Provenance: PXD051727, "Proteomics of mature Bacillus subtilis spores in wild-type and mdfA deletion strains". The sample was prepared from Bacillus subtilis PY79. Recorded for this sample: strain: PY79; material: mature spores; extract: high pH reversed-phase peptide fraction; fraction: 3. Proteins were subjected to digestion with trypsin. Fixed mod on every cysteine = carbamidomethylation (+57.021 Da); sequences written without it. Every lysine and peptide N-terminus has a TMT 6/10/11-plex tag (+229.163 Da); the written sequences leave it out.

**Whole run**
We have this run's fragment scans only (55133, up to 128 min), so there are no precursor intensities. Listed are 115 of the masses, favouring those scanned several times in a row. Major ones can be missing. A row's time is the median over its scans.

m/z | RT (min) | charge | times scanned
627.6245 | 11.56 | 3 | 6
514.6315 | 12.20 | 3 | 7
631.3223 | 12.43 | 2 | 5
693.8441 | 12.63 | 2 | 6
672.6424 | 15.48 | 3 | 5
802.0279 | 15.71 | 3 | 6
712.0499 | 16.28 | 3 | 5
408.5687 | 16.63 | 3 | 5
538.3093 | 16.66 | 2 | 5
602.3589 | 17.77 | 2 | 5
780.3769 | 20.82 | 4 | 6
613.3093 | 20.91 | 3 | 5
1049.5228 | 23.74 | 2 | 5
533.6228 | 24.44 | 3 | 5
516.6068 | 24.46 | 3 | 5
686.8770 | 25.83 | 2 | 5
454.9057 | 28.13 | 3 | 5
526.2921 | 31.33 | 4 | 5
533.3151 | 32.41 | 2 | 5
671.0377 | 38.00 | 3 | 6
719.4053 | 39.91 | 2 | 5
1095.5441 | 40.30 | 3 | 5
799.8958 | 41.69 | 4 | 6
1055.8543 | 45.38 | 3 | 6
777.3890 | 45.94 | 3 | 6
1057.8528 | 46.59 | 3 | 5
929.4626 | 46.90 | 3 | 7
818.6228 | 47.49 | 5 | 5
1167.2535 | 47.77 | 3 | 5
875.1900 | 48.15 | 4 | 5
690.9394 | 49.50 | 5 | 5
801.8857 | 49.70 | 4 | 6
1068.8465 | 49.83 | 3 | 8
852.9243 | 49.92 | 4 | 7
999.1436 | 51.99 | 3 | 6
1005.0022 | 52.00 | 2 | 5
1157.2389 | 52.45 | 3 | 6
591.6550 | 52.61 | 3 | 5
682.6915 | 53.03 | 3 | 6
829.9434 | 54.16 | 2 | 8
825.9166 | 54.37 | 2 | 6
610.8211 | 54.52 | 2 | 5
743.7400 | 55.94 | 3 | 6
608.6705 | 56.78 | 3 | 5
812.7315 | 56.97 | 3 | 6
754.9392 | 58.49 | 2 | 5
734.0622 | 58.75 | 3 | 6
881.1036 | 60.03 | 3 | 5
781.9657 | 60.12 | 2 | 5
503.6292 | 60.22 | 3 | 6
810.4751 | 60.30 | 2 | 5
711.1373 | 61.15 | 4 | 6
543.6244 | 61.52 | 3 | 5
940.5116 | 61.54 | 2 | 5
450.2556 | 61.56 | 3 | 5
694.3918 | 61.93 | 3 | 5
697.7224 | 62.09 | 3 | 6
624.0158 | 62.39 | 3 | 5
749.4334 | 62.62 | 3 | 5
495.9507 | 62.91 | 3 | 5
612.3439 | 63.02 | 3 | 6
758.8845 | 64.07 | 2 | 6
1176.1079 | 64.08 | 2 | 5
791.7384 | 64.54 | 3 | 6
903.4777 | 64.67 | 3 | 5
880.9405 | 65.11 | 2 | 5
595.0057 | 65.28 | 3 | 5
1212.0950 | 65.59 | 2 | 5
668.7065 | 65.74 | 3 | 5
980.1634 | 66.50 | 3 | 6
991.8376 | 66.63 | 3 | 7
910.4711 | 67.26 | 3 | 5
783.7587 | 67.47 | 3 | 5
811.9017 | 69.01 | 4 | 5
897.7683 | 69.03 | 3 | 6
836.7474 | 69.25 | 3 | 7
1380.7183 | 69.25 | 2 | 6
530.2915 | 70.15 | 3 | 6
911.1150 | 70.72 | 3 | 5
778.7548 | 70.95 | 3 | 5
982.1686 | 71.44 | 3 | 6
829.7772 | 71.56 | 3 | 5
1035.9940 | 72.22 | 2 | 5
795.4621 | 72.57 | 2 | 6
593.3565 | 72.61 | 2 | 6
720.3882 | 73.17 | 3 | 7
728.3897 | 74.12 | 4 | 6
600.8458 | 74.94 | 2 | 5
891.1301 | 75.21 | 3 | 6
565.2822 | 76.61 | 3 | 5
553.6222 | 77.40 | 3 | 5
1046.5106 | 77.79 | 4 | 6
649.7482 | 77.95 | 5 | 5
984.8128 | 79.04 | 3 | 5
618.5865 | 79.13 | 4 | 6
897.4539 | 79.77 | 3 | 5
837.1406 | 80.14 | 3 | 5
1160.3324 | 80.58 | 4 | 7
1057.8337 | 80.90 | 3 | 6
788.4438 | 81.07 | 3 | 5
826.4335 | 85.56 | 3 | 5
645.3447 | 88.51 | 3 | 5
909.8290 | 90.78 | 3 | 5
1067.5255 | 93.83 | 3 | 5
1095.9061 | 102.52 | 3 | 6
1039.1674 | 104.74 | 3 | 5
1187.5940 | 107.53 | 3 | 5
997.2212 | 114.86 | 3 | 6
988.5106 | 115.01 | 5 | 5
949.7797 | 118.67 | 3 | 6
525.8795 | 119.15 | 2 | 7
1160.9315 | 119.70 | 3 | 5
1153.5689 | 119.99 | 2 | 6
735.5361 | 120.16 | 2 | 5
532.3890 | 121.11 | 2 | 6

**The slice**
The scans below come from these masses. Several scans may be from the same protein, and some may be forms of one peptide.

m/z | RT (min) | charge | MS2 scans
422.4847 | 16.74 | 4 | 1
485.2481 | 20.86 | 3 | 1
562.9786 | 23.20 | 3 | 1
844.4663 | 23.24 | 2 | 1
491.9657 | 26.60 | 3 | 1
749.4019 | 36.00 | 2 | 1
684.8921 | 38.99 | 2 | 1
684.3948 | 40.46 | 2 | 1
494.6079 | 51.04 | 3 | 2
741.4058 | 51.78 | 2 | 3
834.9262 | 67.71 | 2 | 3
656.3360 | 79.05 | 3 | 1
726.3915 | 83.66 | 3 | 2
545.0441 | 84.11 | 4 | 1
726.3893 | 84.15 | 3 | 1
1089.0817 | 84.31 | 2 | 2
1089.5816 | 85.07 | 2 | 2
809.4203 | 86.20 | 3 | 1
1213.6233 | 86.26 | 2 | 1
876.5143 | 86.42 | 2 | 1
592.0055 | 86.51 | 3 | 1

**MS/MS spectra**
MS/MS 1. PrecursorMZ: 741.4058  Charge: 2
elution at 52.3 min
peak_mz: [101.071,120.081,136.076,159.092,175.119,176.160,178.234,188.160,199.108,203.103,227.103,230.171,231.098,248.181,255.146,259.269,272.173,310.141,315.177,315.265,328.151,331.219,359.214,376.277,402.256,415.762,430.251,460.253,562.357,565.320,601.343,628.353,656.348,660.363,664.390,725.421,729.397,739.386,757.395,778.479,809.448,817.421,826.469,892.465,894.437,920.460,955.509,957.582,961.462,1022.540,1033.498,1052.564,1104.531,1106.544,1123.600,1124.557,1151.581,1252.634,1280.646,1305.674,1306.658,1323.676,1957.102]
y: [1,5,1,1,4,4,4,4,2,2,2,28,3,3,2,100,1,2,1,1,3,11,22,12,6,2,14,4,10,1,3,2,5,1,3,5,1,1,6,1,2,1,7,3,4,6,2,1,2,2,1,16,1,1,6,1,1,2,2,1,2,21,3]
Peptide candidates:
- EAPETYWK | 99%
Source protein: Putative Rieske 2Fe-2S iron-sulfur protein YhfW (yhfW, O07622)
Assigned peaks: 376.277 y1+, 562.357 y2+, 725.421 y3+, 826.469 y4+, 955.509 y5+, 1052.564 y6+, 1123.600 y7+, 359.214 b1+, 430.251 b2+, 656.348 b4+, 757.395 b5+, 920.460 b6+, 1106.544 b7+, 809.448 y4-NH3+, 739.386 b5-H2O+, 331.219 a1+, 402.256 a2+, 628.353 a4+, 729.397 a5+, 892.465 a6+, 310.141 internal PET-H2O, 328.151 internal PET, 136.076 imm(Y), 159.092 imm(W), 230.171 intact tag

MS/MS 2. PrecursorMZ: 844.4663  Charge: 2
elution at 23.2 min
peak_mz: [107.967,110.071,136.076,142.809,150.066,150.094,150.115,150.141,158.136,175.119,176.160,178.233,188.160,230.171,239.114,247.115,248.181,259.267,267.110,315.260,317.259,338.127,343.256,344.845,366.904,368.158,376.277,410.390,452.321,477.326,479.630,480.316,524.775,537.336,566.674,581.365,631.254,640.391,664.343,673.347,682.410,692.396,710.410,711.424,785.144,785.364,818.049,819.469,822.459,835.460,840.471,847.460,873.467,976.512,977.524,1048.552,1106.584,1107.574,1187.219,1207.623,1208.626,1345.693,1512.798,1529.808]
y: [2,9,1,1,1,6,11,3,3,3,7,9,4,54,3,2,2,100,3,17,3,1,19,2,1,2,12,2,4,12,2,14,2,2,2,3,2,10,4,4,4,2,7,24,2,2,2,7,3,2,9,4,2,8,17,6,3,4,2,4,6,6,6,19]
Peptide candidates:
- IHTEHEAYTK picked at isotope +1 | 99%
Source protein: Putative Rieske 2Fe-2S iron-sulfur protein YhfW (yhfW, O07622)
Assigned peaks: 376.277 y1+, 477.326 y2+, 640.391 y3+, 711.424 y4+, 840.471 y5+, 977.524 y6+, 1207.623 y8+, 343.256 b1+, 480.316 b2+, 581.365 b3+, 710.410 b4+, 847.460 b5+, 976.512 b6+, 822.459 y5-H2O+, 692.396 b4-H2O+, 315.260 a1+, 452.321 a2+, 682.410 a4+, 819.469 a5+, 835.460 parent-NH3++, 368.158 internal HTE, 110.071 imm(H), 136.076 imm(Y), 230.171 intact tag, 1208.626 y8+ 13C

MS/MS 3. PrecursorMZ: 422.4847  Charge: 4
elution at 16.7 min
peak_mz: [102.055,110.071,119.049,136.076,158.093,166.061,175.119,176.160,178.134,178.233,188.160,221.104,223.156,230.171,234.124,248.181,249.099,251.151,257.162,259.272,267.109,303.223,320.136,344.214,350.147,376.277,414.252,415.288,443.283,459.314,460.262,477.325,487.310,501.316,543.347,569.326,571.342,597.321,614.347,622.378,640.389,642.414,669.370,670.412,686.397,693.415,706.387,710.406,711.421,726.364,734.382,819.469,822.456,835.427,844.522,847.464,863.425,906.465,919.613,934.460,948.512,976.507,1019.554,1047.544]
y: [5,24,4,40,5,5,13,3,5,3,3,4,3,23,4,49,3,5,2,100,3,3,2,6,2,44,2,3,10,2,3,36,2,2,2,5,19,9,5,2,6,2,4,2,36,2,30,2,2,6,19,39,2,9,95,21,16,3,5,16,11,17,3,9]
Peptide candidates:
- IHTEHEAYTK | 99%
Source protein: Putative Rieske 2Fe-2S iron-sulfur protein YhfW (yhfW, O07622)
Assigned peaks: 376.277 y1+, 477.325 y2+, 640.389 y3+, 711.421 y4+, 710.406 b4+, 847.464 b5+, 976.507 b6+, 1047.544 b7+, 459.314 y2-H2O+, 622.378 y3-H2O+, 693.415 y4-H2O+, 822.456 y5-H2O+, 819.469 a5+, 948.512 a6+, 1019.554 a7+, 102.055 imm(E), 110.071 imm(H), 136.076 imm(Y), 230.171 intact tag

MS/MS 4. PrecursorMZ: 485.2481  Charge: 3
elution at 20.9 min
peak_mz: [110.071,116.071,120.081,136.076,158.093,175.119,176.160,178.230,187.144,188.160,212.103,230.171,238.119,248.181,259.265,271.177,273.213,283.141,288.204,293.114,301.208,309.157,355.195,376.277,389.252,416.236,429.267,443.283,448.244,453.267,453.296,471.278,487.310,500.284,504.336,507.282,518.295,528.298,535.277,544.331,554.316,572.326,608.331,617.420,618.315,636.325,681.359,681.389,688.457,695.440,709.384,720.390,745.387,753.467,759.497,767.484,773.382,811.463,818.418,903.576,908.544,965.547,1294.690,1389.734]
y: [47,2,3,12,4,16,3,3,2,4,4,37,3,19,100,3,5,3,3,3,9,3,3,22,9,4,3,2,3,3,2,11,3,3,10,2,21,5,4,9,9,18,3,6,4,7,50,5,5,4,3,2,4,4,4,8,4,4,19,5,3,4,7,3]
Peptide candidates:
- AM[+15.9949]STHYETLR | 99%
Source protein: Putative Rieske 2Fe-2S iron-sulfur protein YhfW (yhfW, O07622)
Assigned peaks: 175.119 y1+, 288.204 y2+, 389.252 y3+, 518.295 y4+, 681.359 y5+, 818.418 y6+, 301.208 b1+, 448.244 b2+, 535.277 b3+, 636.325 b4+, 773.382 b5+, 158.093 y1-NH3+, 271.177 y2-NH3+, 500.284 y4-H2O+, 471.278 b3-CH4SO+, 572.326 b4-CH4SO+, 618.315 b4-H2O+, 709.384 b5-CH4SO+, 273.213 a1+, 507.282 a3+, 608.331 a4+, 745.387 a5+, 110.071 imm(H), 136.076 imm(Y), 230.171 intact tag

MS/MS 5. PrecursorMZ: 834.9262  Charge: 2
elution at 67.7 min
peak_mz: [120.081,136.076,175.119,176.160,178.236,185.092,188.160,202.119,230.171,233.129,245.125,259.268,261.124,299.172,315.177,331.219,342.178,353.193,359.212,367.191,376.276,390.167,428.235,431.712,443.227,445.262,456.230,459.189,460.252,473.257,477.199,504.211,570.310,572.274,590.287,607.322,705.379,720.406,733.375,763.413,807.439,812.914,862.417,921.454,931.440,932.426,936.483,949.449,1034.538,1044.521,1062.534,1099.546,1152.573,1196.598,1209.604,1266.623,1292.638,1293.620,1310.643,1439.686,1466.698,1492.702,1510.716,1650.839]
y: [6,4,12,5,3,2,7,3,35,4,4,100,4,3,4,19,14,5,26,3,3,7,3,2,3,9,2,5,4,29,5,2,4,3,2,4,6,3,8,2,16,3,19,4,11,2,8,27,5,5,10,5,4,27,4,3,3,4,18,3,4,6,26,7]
Peptide candidates:
- ENPYESIFTPSR | 99%
Source protein: Putative Rieske 2Fe-2S iron-sulfur protein YhfW (yhfW, O07622)
Assigned peaks: 175.119 y1+, 460.252 y4+, 607.322 y5+, 720.406 y6+, 807.439 y7+, 936.483 y8+, 1099.546 y9+, 1196.598 y10+, 359.212 b1+, 473.257 b2+, 570.310 b3+, 733.375 b4+, 862.417 b5+, 949.449 b6+, 1062.534 b7+, 1209.604 b8+, 1310.643 b9+, 245.125 y2-NH3+, 342.178 y3-NH3+, 443.227 y4-NH3+, 456.230 b2-NH3+, 931.440 b6-H2O+, 932.426 b6-NH3+, 1044.521 b7-H2O+, 1292.638 b9-H2O+, 1293.620 b9-NH3+, 331.219 a1+, 445.262 a2+, 705.379 a4+, 921.454 a6+, 1034.538 a7+, 185.092 internal PS, 233.129 internal PY-CO, 261.124 internal PY, 390.167 internal PYE, 477.199 internal PYES, 504.211 internal NPYE, 590.287 internal PYESI, 120.081 imm(F), 136.076 imm(Y), 230.171 intact tag

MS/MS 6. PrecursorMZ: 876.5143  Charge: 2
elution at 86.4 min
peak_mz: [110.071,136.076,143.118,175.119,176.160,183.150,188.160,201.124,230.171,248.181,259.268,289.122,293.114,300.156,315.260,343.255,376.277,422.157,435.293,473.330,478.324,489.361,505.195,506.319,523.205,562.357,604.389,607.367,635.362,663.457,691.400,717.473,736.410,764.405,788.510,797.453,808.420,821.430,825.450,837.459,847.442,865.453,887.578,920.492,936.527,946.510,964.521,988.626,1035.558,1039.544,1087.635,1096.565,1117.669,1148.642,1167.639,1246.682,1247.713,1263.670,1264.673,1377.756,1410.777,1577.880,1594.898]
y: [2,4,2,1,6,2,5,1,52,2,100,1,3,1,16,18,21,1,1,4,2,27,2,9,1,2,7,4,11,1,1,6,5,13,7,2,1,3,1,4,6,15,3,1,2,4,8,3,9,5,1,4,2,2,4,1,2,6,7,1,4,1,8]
Peptide candidates:
- IYEETVALDIK | 99%
Source protein: Putative Rieske 2Fe-2S iron-sulfur protein YhfW (yhfW, O07622)
Assigned peaks: 376.277 y1+, 489.361 y2+, 604.389 y3+, 717.473 y4+, 788.510 y5+, 887.578 y6+, 988.626 y7+, 1117.669 y8+, 343.255 b1+, 506.319 b2+, 635.362 b3+, 764.405 b4+, 865.453 b5+, 964.521 b6+, 1035.558 b7+, 1148.642 b8+, 1263.670 b9+, 847.442 b5-H2O+, 946.510 b6-H2O+, 315.260 a1+, 478.324 a2+, 607.367 a3+, 736.410 a4+, 837.459 a5+, 936.527 a6+, 201.124 internal TV, 293.114 internal YE, 300.156 internal ALD, 422.157 internal YEE, 523.205 internal YEET, 136.076 imm(Y), 230.171 intact tag, 1264.673 b9+ 13C

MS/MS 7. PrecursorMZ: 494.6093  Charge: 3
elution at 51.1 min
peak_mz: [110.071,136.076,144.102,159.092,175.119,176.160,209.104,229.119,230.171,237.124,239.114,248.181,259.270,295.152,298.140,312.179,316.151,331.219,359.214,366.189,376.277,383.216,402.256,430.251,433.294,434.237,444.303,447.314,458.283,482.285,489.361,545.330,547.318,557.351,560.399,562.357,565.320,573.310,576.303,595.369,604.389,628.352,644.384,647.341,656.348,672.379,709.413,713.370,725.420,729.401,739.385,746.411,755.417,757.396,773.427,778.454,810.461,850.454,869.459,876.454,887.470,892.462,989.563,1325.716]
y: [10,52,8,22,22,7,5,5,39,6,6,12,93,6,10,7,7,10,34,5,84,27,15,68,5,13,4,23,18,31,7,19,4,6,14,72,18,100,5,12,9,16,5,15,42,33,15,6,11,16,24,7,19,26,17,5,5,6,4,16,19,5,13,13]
The same neutral mass as scan 1, at another charge. Recurring here: scan 1's b1+, b2+, b4+, b5+, y1+, y2+ and y3+.
Peptide candidates:
- EAPETYWK | 90%
Source protein: Putative Rieske 2Fe-2S iron-sulfur protein YhfW (yhfW, O07622)
Assigned peaks: 376.277 y1+, 562.357 y2+, 725.420 y3+, 359.214 b1+, 430.251 b2+, 656.348 b4+, 757.396 b5+, 545.330 y2-NH3+, 739.385 b5-H2O+, 331.219 a1+, 402.256 a2+, 628.352 a4+, 729.401 a5+, 298.140 internal APE, 136.076 imm(Y), 159.092 imm(W), 230.171 intact tag

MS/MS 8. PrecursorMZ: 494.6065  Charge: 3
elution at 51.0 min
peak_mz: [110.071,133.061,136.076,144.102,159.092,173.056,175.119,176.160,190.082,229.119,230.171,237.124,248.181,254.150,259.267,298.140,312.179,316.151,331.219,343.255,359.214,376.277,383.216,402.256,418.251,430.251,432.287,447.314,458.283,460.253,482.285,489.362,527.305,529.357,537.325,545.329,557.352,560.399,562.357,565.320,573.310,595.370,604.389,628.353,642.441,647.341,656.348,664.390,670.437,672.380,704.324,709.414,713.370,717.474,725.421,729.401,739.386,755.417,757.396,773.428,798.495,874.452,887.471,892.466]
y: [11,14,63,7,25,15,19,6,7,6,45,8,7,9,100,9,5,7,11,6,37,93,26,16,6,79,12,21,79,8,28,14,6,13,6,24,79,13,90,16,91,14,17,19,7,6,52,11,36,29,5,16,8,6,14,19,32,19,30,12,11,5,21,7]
The same neutral mass as scan 1, at another charge. Shared peaks include that scan's b1+, b2+, b4+, b5+, y1+, y2+ and y3+.
Peptide candidates:
- EAPETYWK | 99%
Source protein: Putative Rieske 2Fe-2S iron-sulfur protein YhfW (yhfW, O07622)
Assigned peaks: 376.277 y1+, 562.357 y2+, 725.421 y3+, 359.214 b1+, 430.251 b2+, 527.305 b3+, 656.348 b4+, 757.396 b5+, 545.329 y2-NH3+, 739.386 b5-H2O+, 331.219 a1+, 402.256 a2+, 628.353 a4+, 729.401 a5+, 298.140 internal APE, 136.076 imm(Y), 159.092 imm(W), 230.171 intact tag

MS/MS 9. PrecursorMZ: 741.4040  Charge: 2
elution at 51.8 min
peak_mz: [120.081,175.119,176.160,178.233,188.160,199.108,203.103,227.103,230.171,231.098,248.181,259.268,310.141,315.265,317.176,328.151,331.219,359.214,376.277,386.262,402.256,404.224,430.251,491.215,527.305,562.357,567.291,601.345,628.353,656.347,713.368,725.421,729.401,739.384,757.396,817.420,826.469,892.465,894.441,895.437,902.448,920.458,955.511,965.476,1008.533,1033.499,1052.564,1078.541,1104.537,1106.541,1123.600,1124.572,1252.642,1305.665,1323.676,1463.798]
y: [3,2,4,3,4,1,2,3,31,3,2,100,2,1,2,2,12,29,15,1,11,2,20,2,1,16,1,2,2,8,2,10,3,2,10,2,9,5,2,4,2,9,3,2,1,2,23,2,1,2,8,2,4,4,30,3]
Same precursor as scan 1. Shared peaks include that scan's b7+, y1+, y2+, y3+, y4+, y5+, y6+ and y7+.
Peptide candidates:
- EAPETYWK | 99%
Source protein: Putative Rieske 2Fe-2S iron-sulfur protein YhfW (yhfW, O07622)
Assigned peaks: 376.277 y1+, 562.357 y2+, 725.421 y3+, 826.469 y4+, 955.511 y5+, 1052.564 y6+, 1123.600 y7+, 359.214 b1+, 430.251 b2+, 527.305 b3+, 656.347 b4+, 757.396 b5+, 920.458 b6+, 1106.541 b7+, 739.384 b5-H2O+, 902.448 b6-H2O+, 331.219 a1+, 402.256 a2+, 628.353 a4+, 729.401 a5+, 892.465 a6+, 1078.541 a7+, 199.108 internal PE-CO, 203.103 internal ET-CO, 227.103 internal PE, 231.098 internal ET, 310.141 internal PET-H2O, 328.151 internal PET, 491.215 internal PETY, 230.171 intact tag

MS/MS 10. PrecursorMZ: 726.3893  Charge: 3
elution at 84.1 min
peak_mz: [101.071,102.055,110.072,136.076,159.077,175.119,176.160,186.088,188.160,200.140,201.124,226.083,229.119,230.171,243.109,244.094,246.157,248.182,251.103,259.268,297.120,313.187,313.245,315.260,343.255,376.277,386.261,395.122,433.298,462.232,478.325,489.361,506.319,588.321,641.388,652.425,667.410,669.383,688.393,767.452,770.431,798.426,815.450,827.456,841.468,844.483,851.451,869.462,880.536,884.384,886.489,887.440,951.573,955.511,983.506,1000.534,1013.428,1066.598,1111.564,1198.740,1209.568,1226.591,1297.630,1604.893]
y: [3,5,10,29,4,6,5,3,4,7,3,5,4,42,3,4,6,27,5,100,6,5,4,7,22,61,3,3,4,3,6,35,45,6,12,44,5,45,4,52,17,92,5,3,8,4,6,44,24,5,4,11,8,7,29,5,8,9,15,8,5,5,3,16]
Peptide candidates:
- LYYEANQN[+0.9840]AIDYIK | 99%
Source protein: Putative Rieske 2Fe-2S iron-sulfur protein YhfW (yhfW, O07622)
Assigned peaks: 376.277 y1+, 489.361 y2+, 652.425 y3+, 767.452 y4+, 880.536 y5+, 951.573 y6+, 1066.598 y7+, 343.255 b1+, 506.319 b2+, 669.383 b3+, 798.426 b4+, 869.462 b5+, 983.506 b6+, 1111.564 b7+, 1226.591 b8+, 1297.630 b9+, 851.451 b5-H2O+, 1209.568 b8-NH3+, 315.260 a1+, 478.325 a2+, 641.388 a3+, 770.431 a4+, 841.468 a5+, 955.511 a6+, 186.088 internal AN, 201.124 internal ID-CO, 229.119 internal ID, 243.109 internal NQ, 244.094 internal QN[+0.9840], 101.071 imm(Q), 102.055 imm(E), 136.076 imm(Y), 230.171 intact tag

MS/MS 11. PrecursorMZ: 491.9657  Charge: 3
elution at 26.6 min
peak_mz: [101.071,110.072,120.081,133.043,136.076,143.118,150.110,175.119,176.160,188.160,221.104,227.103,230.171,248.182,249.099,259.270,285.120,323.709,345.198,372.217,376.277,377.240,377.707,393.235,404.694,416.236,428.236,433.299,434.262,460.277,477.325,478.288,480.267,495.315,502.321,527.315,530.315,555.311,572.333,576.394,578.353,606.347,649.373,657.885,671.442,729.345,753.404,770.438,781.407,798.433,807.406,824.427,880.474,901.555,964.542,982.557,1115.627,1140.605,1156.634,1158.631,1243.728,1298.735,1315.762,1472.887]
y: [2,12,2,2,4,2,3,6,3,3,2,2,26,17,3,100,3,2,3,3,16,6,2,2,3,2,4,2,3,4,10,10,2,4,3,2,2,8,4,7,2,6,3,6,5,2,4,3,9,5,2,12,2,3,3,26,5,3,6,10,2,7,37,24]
Peptide candidates:
- GERPEVVTK picked at isotope +1 | 90%
Source protein: Putative Rieske 2Fe-2S iron-sulfur protein YhfW (yhfW, O07622)
Assigned peaks: 376.277 y1+, 477.325 y2+, 576.394 y3+, 901.555 y6+, 416.236 b2+, 572.333 b3+, 798.433 b5+, 555.311 b3-NH3+, 781.407 b5-NH3+, 880.474 b6-NH3+, 770.438 a5+, 1472.887 parent+, 230.171 intact tag

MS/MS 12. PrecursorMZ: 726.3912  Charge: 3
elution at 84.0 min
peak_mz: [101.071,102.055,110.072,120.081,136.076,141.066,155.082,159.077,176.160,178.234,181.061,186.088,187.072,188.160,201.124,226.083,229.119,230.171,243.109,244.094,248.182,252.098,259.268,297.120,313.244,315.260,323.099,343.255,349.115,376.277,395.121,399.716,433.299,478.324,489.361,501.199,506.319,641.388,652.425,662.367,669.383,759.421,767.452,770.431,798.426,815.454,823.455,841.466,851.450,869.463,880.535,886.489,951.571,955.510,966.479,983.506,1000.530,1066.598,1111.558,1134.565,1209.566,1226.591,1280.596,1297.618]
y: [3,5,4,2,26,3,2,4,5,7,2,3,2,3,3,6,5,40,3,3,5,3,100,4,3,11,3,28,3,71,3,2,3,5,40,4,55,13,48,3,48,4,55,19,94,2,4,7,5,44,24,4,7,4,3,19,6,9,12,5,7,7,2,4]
Same precursor as scan 10 and at about the same time. The peaks in common include that scan's b8+, y1+, y2+, y3+, y4+, y5+, y6+ and y7+.
Peptide candidates:
- LYYEANQN[+0.9840]AIDYIK | 99%
Source protein: Putative Rieske 2Fe-2S iron-sulfur protein YhfW (yhfW, O07622)
Assigned peaks: 376.277 y1+, 489.361 y2+, 652.425 y3+, 767.452 y4+, 880.535 y5+, 951.571 y6+, 1066.598 y7+, 343.255 b1+, 506.319 b2+, 669.383 b3+, 798.426 b4+, 869.463 b5+, 983.506 b6+, 1111.558 b7+, 1226.591 b8+, 851.450 b5-H2O+, 966.479 b6-NH3+, 1209.566 b8-NH3+, 1280.596 b9-NH3+, 315.260 a1+, 478.324 a2+, 641.388 a3+, 770.431 a4+, 841.466 a5+, 955.510 a6+, 159.077 internal N[+0.9840]A-CO, 186.088 internal AN, 187.072 internal N[+0.9840]A, 201.124 internal ID-CO, 229.119 internal ID, 243.109 internal NQ, 244.094 internal QN[+0.9840], 101.071 imm(Q), 102.055 imm(E), 136.076 imm(Y), 230.171 intact tag

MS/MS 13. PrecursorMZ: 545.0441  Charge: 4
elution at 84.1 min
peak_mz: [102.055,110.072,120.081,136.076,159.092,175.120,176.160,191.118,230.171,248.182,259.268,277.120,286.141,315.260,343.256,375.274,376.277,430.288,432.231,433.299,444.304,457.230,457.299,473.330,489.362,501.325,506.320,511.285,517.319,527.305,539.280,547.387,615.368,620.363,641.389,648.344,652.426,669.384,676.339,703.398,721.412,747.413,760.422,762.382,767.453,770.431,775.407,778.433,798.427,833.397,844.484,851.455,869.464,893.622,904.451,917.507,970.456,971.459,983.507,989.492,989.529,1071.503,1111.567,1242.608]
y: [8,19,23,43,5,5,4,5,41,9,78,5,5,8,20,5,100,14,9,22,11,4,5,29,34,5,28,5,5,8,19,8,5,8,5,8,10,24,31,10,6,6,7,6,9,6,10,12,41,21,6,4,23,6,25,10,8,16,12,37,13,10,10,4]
Same neutral mass as scan 10, in a different charge state and at about the same time. Shared peaks include that scan's b4+, b5+, b6+, b7+, y1+, y2+, y3+ and y4+.
Peptide candidates:
- LYYEANQN[+0.9840]AIDYIK | 75%
- LYYEANQNAIDYIK picked at isotope +1 | 10%
- something unlisted | 15%
The extra dalton could be deamidation or an isotope peak.
Source protein: Putative Rieske 2Fe-2S iron-sulfur protein YhfW (yhfW, O07622)
Assigned peaks for the first candidate: 376.277 y1+, 489.362 y2+, 652.426 y3+, 767.453 y4+, 343.256 b1+, 506.320 b2+, 669.384 b3+, 798.427 b4+, 869.464 b5+, 983.507 b6+, 1111.567 b7+, 851.455 b5-H2O+, 315.260 a1+, 641.389 a3+, 770.431 a4+, 102.055 imm(E), 136.076 imm(Y), 230.171 intact tag

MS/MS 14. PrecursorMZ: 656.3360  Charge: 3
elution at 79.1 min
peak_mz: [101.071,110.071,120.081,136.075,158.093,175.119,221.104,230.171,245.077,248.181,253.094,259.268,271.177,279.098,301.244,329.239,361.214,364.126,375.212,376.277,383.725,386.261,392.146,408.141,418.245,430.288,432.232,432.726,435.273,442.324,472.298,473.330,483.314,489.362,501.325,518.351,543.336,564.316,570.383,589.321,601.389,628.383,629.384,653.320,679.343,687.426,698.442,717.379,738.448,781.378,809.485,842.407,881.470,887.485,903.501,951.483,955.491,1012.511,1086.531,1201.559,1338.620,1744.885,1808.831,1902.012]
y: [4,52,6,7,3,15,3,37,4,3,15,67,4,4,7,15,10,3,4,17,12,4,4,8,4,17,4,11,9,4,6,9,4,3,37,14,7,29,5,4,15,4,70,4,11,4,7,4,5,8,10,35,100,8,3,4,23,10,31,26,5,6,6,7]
Peptide candidates:
- VTAQHDMIYDEFIR | 99%
Source protein: Putative Rieske 2Fe-2S iron-sulfur protein YhfW (yhfW, O07622)
Assigned peaks: 175.119 y1+, 435.273 y3+, 564.316 y4+, 679.343 y5+, 842.407 y6+, 955.491 y7+, 1086.531 y8+, 1201.559 y9+, 1338.620 y10+, 329.239 b1+, 430.288 b2+, 501.325 b3+, 629.384 b4+, 383.725 b5++, 881.470 b6+, 1012.511 b7+, 158.093 y1-NH3+, 271.177 y2-NH3+, 418.245 y3-NH3+, 483.314 b3-H2O+, 375.212 b5-NH3++, 432.232 b6-H2O++, 432.726 b6-NH3++, 301.244 a1+, 473.330 a3+, 601.389 a4+, 245.077 internal DE, 253.094 internal HD, 279.098 internal YD, 392.146 internal DEF, 408.141 internal YDE, 101.071 imm(Q), 110.071 imm(H), 120.081 imm(F), 136.075 imm(Y), 230.171 intact tag

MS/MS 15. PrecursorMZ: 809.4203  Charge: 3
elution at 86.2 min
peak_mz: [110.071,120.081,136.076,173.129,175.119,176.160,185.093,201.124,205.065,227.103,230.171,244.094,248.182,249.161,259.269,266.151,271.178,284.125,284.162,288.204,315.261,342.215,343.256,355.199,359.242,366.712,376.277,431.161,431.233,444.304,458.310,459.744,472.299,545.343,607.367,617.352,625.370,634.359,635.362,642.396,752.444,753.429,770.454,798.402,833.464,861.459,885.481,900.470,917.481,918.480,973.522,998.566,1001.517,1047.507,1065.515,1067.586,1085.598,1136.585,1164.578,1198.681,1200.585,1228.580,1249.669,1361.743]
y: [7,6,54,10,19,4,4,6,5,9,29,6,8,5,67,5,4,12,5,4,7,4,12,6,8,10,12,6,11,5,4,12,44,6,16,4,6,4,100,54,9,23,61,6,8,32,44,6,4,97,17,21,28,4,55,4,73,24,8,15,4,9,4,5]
Peptide candidates:
- IEYPEGM[+15.9949]YLSIDQPSVALR | 99%
Source protein: Putative Rieske 2Fe-2S iron-sulfur protein YhfW (yhfW, O07622)
Assigned peaks: 175.119 y1+, 288.204 y2+, 359.242 y3+, 458.310 y4+, 545.343 y5+, 642.396 y6+, 770.454 y7+, 885.481 y8+, 998.566 y9+, 1085.598 y10+, 1198.681 y11+, 1361.743 y12+, 343.256 b1+, 472.299 b2+, 635.362 b3+, 861.459 b5+, 918.480 b6+, 1065.515 b7+, 1228.580 b8+, 271.178 y2-NH3+, 342.215 y3-NH3+, 625.370 y6-NH3+, 752.444 y7-H2O+, 753.429 y7-NH3+, 1067.586 y10-H2O+, 617.352 b3-H2O+, 900.470 b6-H2O+, 1001.517 b7-CH4SO+, 1047.507 b7-H2O+, 1164.578 b8-CH4SO+, 315.261 a1+, 444.304 a2+, 607.367 a3+, 833.464 a5+, 1200.585 a8+, 173.129 internal LS-CO, 185.093 internal PS, 201.124 internal LS, 205.065 internal GM[+15.9949], 227.103 internal PE, 244.094 internal DQ, 266.151 internal PSV-H2O, 284.125 internal PEG, 284.162 internal PSV, 355.199 internal PSVA, 431.161 internal PEGM[+15.9949], 136.076 imm(Y), 230.171 intact tag

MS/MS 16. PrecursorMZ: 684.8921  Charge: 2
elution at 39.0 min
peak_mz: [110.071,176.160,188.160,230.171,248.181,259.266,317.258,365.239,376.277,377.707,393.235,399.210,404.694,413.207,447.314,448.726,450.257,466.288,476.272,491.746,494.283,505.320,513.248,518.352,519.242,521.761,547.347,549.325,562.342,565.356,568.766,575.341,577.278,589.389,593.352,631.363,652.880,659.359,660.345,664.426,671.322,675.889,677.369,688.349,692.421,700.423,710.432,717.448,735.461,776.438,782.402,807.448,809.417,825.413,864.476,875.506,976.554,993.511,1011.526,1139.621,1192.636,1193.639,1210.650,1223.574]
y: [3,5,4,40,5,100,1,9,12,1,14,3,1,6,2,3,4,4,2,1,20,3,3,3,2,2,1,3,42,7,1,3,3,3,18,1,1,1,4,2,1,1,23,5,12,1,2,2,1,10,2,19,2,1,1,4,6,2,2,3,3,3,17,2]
Peptide candidates:
- YTVVN[+0.9840]GEK | 99%
Source protein: Putative Rieske 2Fe-2S iron-sulfur protein YhfW (yhfW, O07622)
Assigned peaks: 376.277 y1+, 505.320 y2+, 562.342 y3+, 677.369 y4+, 776.438 y5+, 875.506 y6+, 976.554 y7+, 393.235 b1+, 494.283 b2+, 593.352 b3+, 692.421 b4+, 807.448 b5+, 864.476 b6+, 993.511 b7+, 659.359 y4-H2O+, 660.345 y4-NH3+, 476.272 b2-H2O+, 575.341 b3-H2O+, 365.239 a1+, 466.288 a2+, 565.356 a3+, 664.426 a4+, 675.889 parent-H2O++, 230.171 intact tag

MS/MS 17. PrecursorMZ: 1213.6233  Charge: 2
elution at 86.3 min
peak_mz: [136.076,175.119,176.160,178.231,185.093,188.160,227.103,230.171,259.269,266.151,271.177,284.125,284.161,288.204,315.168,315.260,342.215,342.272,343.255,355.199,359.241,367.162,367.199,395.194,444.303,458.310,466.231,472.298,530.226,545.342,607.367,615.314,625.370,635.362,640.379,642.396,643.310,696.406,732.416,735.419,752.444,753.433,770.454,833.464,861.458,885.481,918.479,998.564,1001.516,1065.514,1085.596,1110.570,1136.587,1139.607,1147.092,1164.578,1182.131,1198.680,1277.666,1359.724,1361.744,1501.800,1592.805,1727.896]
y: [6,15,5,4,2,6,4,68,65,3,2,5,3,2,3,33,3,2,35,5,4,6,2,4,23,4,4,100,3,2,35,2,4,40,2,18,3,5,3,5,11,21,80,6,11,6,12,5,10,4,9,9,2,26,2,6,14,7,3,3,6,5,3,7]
Same neutral mass as scan 15, at another charge and at about the same time. Shared peaks include scan 15's y5+, y6+, y7+, y8+, y9+, y10+, y11+ and y12+.
Peptide candidates:
- IEYPEGM[+15.9949]YLSIDQPSVALR | 99%
Source protein: Putative Rieske 2Fe-2S iron-sulfur protein YhfW (yhfW, O07622)
Assigned peaks: 175.119 y1+, 288.204 y2+, 359.241 y3+, 458.310 y4+, 545.342 y5+, 642.396 y6+, 770.454 y7+, 885.481 y8+, 998.564 y9+, 1085.596 y10+, 1198.680 y11+, 1361.744 y12+, 343.255 b1+, 472.298 b2+, 635.362 b3+, 732.416 b4+, 861.458 b5+, 918.479 b6+, 1065.514 b7+, 271.177 y2-NH3+, 342.215 y3-NH3+, 625.370 y6-NH3+, 752.444 y7-H2O+, 753.433 y7-NH3+, 1501.800 y14-CH4SO+, 1727.896 y16-CH4SO+, 1001.516 b7-CH4SO+, 1164.578 b8-CH4SO+, 1277.666 b9-CH4SO+, 1592.805 b12-CH4SO+, 315.260 a1+, 444.303 a2+, 607.367 a3+, 833.464 a5+, 185.093 internal PS, 227.103 internal PE, 266.151 internal PSV-H2O, 284.125 internal PEG, 284.161 internal PSV, 355.199 internal PSVA, 136.076 imm(Y), 230.171 intact tag

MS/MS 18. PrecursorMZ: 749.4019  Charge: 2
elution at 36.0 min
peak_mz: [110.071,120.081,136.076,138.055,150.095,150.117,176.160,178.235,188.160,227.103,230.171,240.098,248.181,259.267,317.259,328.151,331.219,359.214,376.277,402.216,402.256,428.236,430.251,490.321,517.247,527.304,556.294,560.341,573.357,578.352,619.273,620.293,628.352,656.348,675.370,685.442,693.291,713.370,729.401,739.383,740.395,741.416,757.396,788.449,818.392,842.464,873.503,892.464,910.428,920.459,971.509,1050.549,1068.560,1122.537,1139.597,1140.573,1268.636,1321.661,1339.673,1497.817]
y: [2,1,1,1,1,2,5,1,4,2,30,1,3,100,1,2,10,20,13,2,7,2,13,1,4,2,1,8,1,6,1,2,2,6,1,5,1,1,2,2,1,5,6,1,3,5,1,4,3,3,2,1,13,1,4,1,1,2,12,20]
Relative to scan 7, the neutral mass is about 15.98 Da heavier. Shared peaks include that scan's b1+, b2+, b4+, b5+ and y1+. Shifted by that mass: that scan's y2+ to 578.352, y3+ to 741.416.
Peptide candidates:
- EAPETYW[+15.9949]K | 90%
Source protein: Putative Rieske 2Fe-2S iron-sulfur protein YhfW (yhfW, O07622)
Assigned peaks: 376.277 y1+, 578.352 y2+, 741.416 y3+, 842.464 y4+, 971.509 y5+, 1068.560 y6+, 1139.597 y7+, 359.214 b1+, 430.251 b2+, 527.304 b3+, 656.348 b4+, 757.396 b5+, 920.459 b6+, 1122.537 b7+, 560.341 y2-H2O+, 1050.549 y6-H2O+, 739.383 b5-H2O+, 331.219 a1+, 402.256 a2+, 628.352 a4+, 729.401 a5+, 892.464 a6+, 740.395 parent-H2O++, 328.151 internal PET, 693.291 internal PETYW[+15.9949], 136.076 imm(Y), 230.171 intact tag

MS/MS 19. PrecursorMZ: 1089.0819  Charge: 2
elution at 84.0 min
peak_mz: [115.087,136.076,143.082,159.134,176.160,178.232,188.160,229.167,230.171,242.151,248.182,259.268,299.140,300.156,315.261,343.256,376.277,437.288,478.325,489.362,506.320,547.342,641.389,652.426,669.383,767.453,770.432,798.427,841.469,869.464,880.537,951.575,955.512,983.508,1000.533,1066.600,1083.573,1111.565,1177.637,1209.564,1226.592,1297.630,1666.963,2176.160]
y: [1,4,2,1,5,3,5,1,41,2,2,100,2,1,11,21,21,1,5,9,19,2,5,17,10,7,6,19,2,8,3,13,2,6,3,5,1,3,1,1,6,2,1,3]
The same neutral mass as scan 12, at another charge and at about the same time. Recurring here: that scan's b8+, y1+, y2+, y3+, y4+, y5+, y6+ and y7+.
Peptide candidates:
- LYYEANQN[+0.9840]AIDYIK | 99%
Source protein: Putative Rieske 2Fe-2S iron-sulfur protein YhfW (yhfW, O07622)
Assigned peaks: 376.277 y1+, 489.362 y2+, 652.426 y3+, 767.453 y4+, 880.537 y5+, 951.575 y6+, 1066.600 y7+, 343.256 b1+, 506.320 b2+, 669.383 b3+, 798.427 b4+, 869.464 b5+, 983.508 b6+, 1111.565 b7+, 1226.592 b8+, 1297.630 b9+, 1177.637 y8-NH3+, 1209.564 b8-NH3+, 315.261 a1+, 478.325 a2+, 641.389 a3+, 770.432 a4+, 841.469 a5+, 955.512 a6+, 1083.573 a7+, 300.156 internal N[+0.9840]AI, 136.076 imm(Y), 230.171 intact tag

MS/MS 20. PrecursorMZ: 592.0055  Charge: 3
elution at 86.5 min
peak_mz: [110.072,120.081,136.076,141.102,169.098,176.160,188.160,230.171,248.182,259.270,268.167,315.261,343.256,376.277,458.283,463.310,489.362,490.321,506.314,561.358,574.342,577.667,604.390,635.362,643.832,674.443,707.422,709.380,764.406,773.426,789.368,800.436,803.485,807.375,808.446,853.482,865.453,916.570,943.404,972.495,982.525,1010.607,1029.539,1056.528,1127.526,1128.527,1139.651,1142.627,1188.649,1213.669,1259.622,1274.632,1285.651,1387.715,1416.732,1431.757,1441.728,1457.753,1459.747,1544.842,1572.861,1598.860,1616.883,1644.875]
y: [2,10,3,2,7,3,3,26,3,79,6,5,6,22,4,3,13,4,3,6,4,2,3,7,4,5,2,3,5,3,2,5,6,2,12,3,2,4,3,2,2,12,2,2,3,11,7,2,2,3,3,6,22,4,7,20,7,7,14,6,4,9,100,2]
Against scan 6, this peptide measures about 21.98 Da heavier. Shared peaks include that scan's b1+, b2+, b3+, b4+, b5+, y1+ and y2+. Shifted by that mass: scan 6's b9+ to 1285.651, y7+ to 1010.607, y8+ to 1139.651.
Peptide candidates:
- IYEETVALDIK + a sodium ion in place of a proton (+21.982 Da) (site open) | 90%
Source protein: Putative Rieske 2Fe-2S iron-sulfur protein YhfW (yhfW, O07622)
Assigned peaks: 376.277 y1+, 489.362 y2+, 1010.607 y7+, 1139.651 y8+, 1431.757 y10+, 343.256 b1+, 506.314 b2+, 635.362 b3+, 764.406 b4+, 865.453 b5+, 1285.651 b9+, 315.261 a1+, 136.076 imm(Y), 230.171 intact tag

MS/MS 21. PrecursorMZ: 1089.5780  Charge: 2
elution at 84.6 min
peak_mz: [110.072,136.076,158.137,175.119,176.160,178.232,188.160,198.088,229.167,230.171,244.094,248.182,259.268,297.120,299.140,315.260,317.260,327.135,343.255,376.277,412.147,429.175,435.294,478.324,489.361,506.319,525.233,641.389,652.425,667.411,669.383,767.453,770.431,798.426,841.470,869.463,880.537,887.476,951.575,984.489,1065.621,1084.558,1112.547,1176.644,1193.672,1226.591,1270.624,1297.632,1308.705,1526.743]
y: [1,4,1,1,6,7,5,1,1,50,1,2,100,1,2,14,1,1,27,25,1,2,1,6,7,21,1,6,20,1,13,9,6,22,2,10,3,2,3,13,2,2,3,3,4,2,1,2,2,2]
Peptide candidates:
- LYYEAN[+0.9840]QNAIDYIK picked at isotope +1 | 90%
Source protein: Putative Rieske 2Fe-2S iron-sulfur protein YhfW (yhfW, O07622)
Assigned peaks: 376.277 y1+, 489.361 y2+, 652.425 y3+, 767.453 y4+, 880.537 y5+, 951.575 y6+, 1065.621 y7+, 1193.672 y8+, 1308.705 y9+, 343.255 b1+, 506.319 b2+, 669.383 b3+, 798.426 b4+, 869.463 b5+, 984.489 b6+, 1112.547 b7+, 1226.591 b8+, 1297.632 b9+, 1176.644 y8-NH3+, 315.260 a1+, 478.324 a2+, 641.389 a3+, 770.431 a4+, 841.470 a5+, 1084.558 a7+, 244.094 internal N[+0.9840]Q, 299.140 internal YY-CO, 327.135 internal YY, 429.175 internal AN[+0.9840]QN, 136.076 imm(Y), 230.171 intact tag

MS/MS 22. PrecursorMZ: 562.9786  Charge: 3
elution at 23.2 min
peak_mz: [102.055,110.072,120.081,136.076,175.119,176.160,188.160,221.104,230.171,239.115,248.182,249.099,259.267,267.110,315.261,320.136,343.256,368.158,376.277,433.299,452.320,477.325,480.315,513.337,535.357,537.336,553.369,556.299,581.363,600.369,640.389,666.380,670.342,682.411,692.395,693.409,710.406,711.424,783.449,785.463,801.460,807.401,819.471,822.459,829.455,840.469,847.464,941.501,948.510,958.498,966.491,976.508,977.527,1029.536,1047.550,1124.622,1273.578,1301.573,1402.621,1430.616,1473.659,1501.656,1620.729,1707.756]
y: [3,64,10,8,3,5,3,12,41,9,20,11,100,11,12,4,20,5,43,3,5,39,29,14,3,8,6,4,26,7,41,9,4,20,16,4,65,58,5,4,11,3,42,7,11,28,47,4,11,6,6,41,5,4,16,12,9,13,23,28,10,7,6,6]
Same neutral mass as scan 3, in a different charge state, but 6 min later. Shared peaks include scan 3's b4+, b5+, b6+, b7+, y1+, y2+, y3+ and y4+.
Peptide candidates:
- IHTEHEAYTK | 99%
Source protein: Putative Rieske 2Fe-2S iron-sulfur protein YhfW (yhfW, O07622)
Assigned peaks: 376.277 y1+, 477.325 y2+, 640.389 y3+, 711.424 y4+, 840.469 y5+, 977.527 y6+, 343.256 b1+, 480.315 b2+, 581.363 b3+, 710.406 b4+, 847.464 b5+, 976.508 b6+, 1047.550 b7+, 822.459 y5-H2O+, 692.395 b4-H2O+, 829.455 b5-H2O+, 958.498 b6-H2O+, 1029.536 b7-H2O+, 315.261 a1+, 452.320 a2+, 553.369 a3+, 682.411 a4+, 819.471 a5+, 948.510 a6+, 221.104 internal HT-H2O, 239.115 internal HT, 249.099 internal EH-H2O, 267.110 internal EH, 368.158 internal HTE, 102.055 imm(E), 110.072 imm(H), 136.076 imm(Y), 230.171 intact tag

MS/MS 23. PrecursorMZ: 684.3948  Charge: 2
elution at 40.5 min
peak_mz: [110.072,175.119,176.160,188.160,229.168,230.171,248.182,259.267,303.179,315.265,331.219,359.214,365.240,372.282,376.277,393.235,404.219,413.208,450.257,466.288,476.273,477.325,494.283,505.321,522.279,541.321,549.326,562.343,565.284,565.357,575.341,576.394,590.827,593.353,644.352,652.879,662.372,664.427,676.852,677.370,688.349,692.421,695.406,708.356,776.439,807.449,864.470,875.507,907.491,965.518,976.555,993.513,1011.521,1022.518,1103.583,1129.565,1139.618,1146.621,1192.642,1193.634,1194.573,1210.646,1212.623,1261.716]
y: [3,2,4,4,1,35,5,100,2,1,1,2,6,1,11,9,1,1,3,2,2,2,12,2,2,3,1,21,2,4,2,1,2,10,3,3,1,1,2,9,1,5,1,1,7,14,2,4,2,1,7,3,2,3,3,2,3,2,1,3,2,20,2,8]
Compared with scan 16, the neutral mass is about 0.99 Da lighter. The peaks in common include that scan's b1+, b2+, b3+, b4+, y1+, y2+ and y3+.
Peptide candidates:
- YTVVNGEK | 90%
Source protein: Putative Rieske 2Fe-2S iron-sulfur protein YhfW (yhfW, O07622)
Assigned peaks: 376.277 y1+, 505.321 y2+, 562.343 y3+, 393.235 b1+, 494.283 b2+, 593.353 b3+, 692.421 b4+, 476.273 b2-H2O+, 575.341 b3-H2O+, 365.240 a1+, 466.288 a2+, 565.357 a3+, 664.427 a4+, 230.171 intact tag

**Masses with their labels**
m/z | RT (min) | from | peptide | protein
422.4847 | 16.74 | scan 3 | IHTEHEAYTK | yhfW
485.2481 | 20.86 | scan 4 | AM[+15.9949]STHYETLR | yhfW
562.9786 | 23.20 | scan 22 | IHTEHEAYTK | yhfW
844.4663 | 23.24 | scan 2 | IHTEHEAYTK picked at isotope +1 | yhfW
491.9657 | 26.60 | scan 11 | GERPEVVTK picked at isotope +1 | yhfW
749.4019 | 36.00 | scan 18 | EAPETYW[+15.9949]K | yhfW
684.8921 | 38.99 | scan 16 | YTVVN[+0.9840]GEK | yhfW
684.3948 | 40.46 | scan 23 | YTVVNGEK | yhfW
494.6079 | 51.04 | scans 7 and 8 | EAPETYWK | yhfW
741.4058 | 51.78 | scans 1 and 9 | EAPETYWK | yhfW
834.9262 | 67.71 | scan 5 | ENPYESIFTPSR | yhfW
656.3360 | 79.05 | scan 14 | VTAQHDMIYDEFIR | yhfW
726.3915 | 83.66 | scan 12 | LYYEANQN[+0.9840]AIDYIK | yhfW
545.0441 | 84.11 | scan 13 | LYYEANQN[+0.9840]AIDYIK (uncertain) | yhfW
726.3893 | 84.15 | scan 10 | LYYEANQN[+0.9840]AIDYIK | yhfW
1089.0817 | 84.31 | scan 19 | LYYEANQN[+0.9840]AIDYIK | yhfW
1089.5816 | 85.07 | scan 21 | LYYEAN[+0.9840]QNAIDYIK picked at isotope +1 | yhfW
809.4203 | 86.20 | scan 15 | IEYPEGM[+15.9949]YLSIDQPSVALR | yhfW
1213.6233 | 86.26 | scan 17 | IEYPEGM[+15.9949]YLSIDQPSVALR | yhfW
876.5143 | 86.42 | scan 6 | IYEETVALDIK | yhfW
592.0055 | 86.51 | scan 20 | IYEETVALDIK with a sodium ion in place of a proton (+21.982 Da); the site is not settled | yhfW

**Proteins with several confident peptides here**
- Scans 1, 2, 3, 4, 5, 6, 7, 8, 9, 10, 11, 12, 13, 14, 15, 16, 17, 18, 19, 20, 21, 22 and 23: 10 peptides of Putative Rieske 2Fe-2S iron-sulfur protein YhfW (yhfW, O07622). These scans cover residues 9-16, 78-91, 100-113, 143-152, 201-211, 213-221, 264-290, 306-315 and 384-395 of its 509 residues.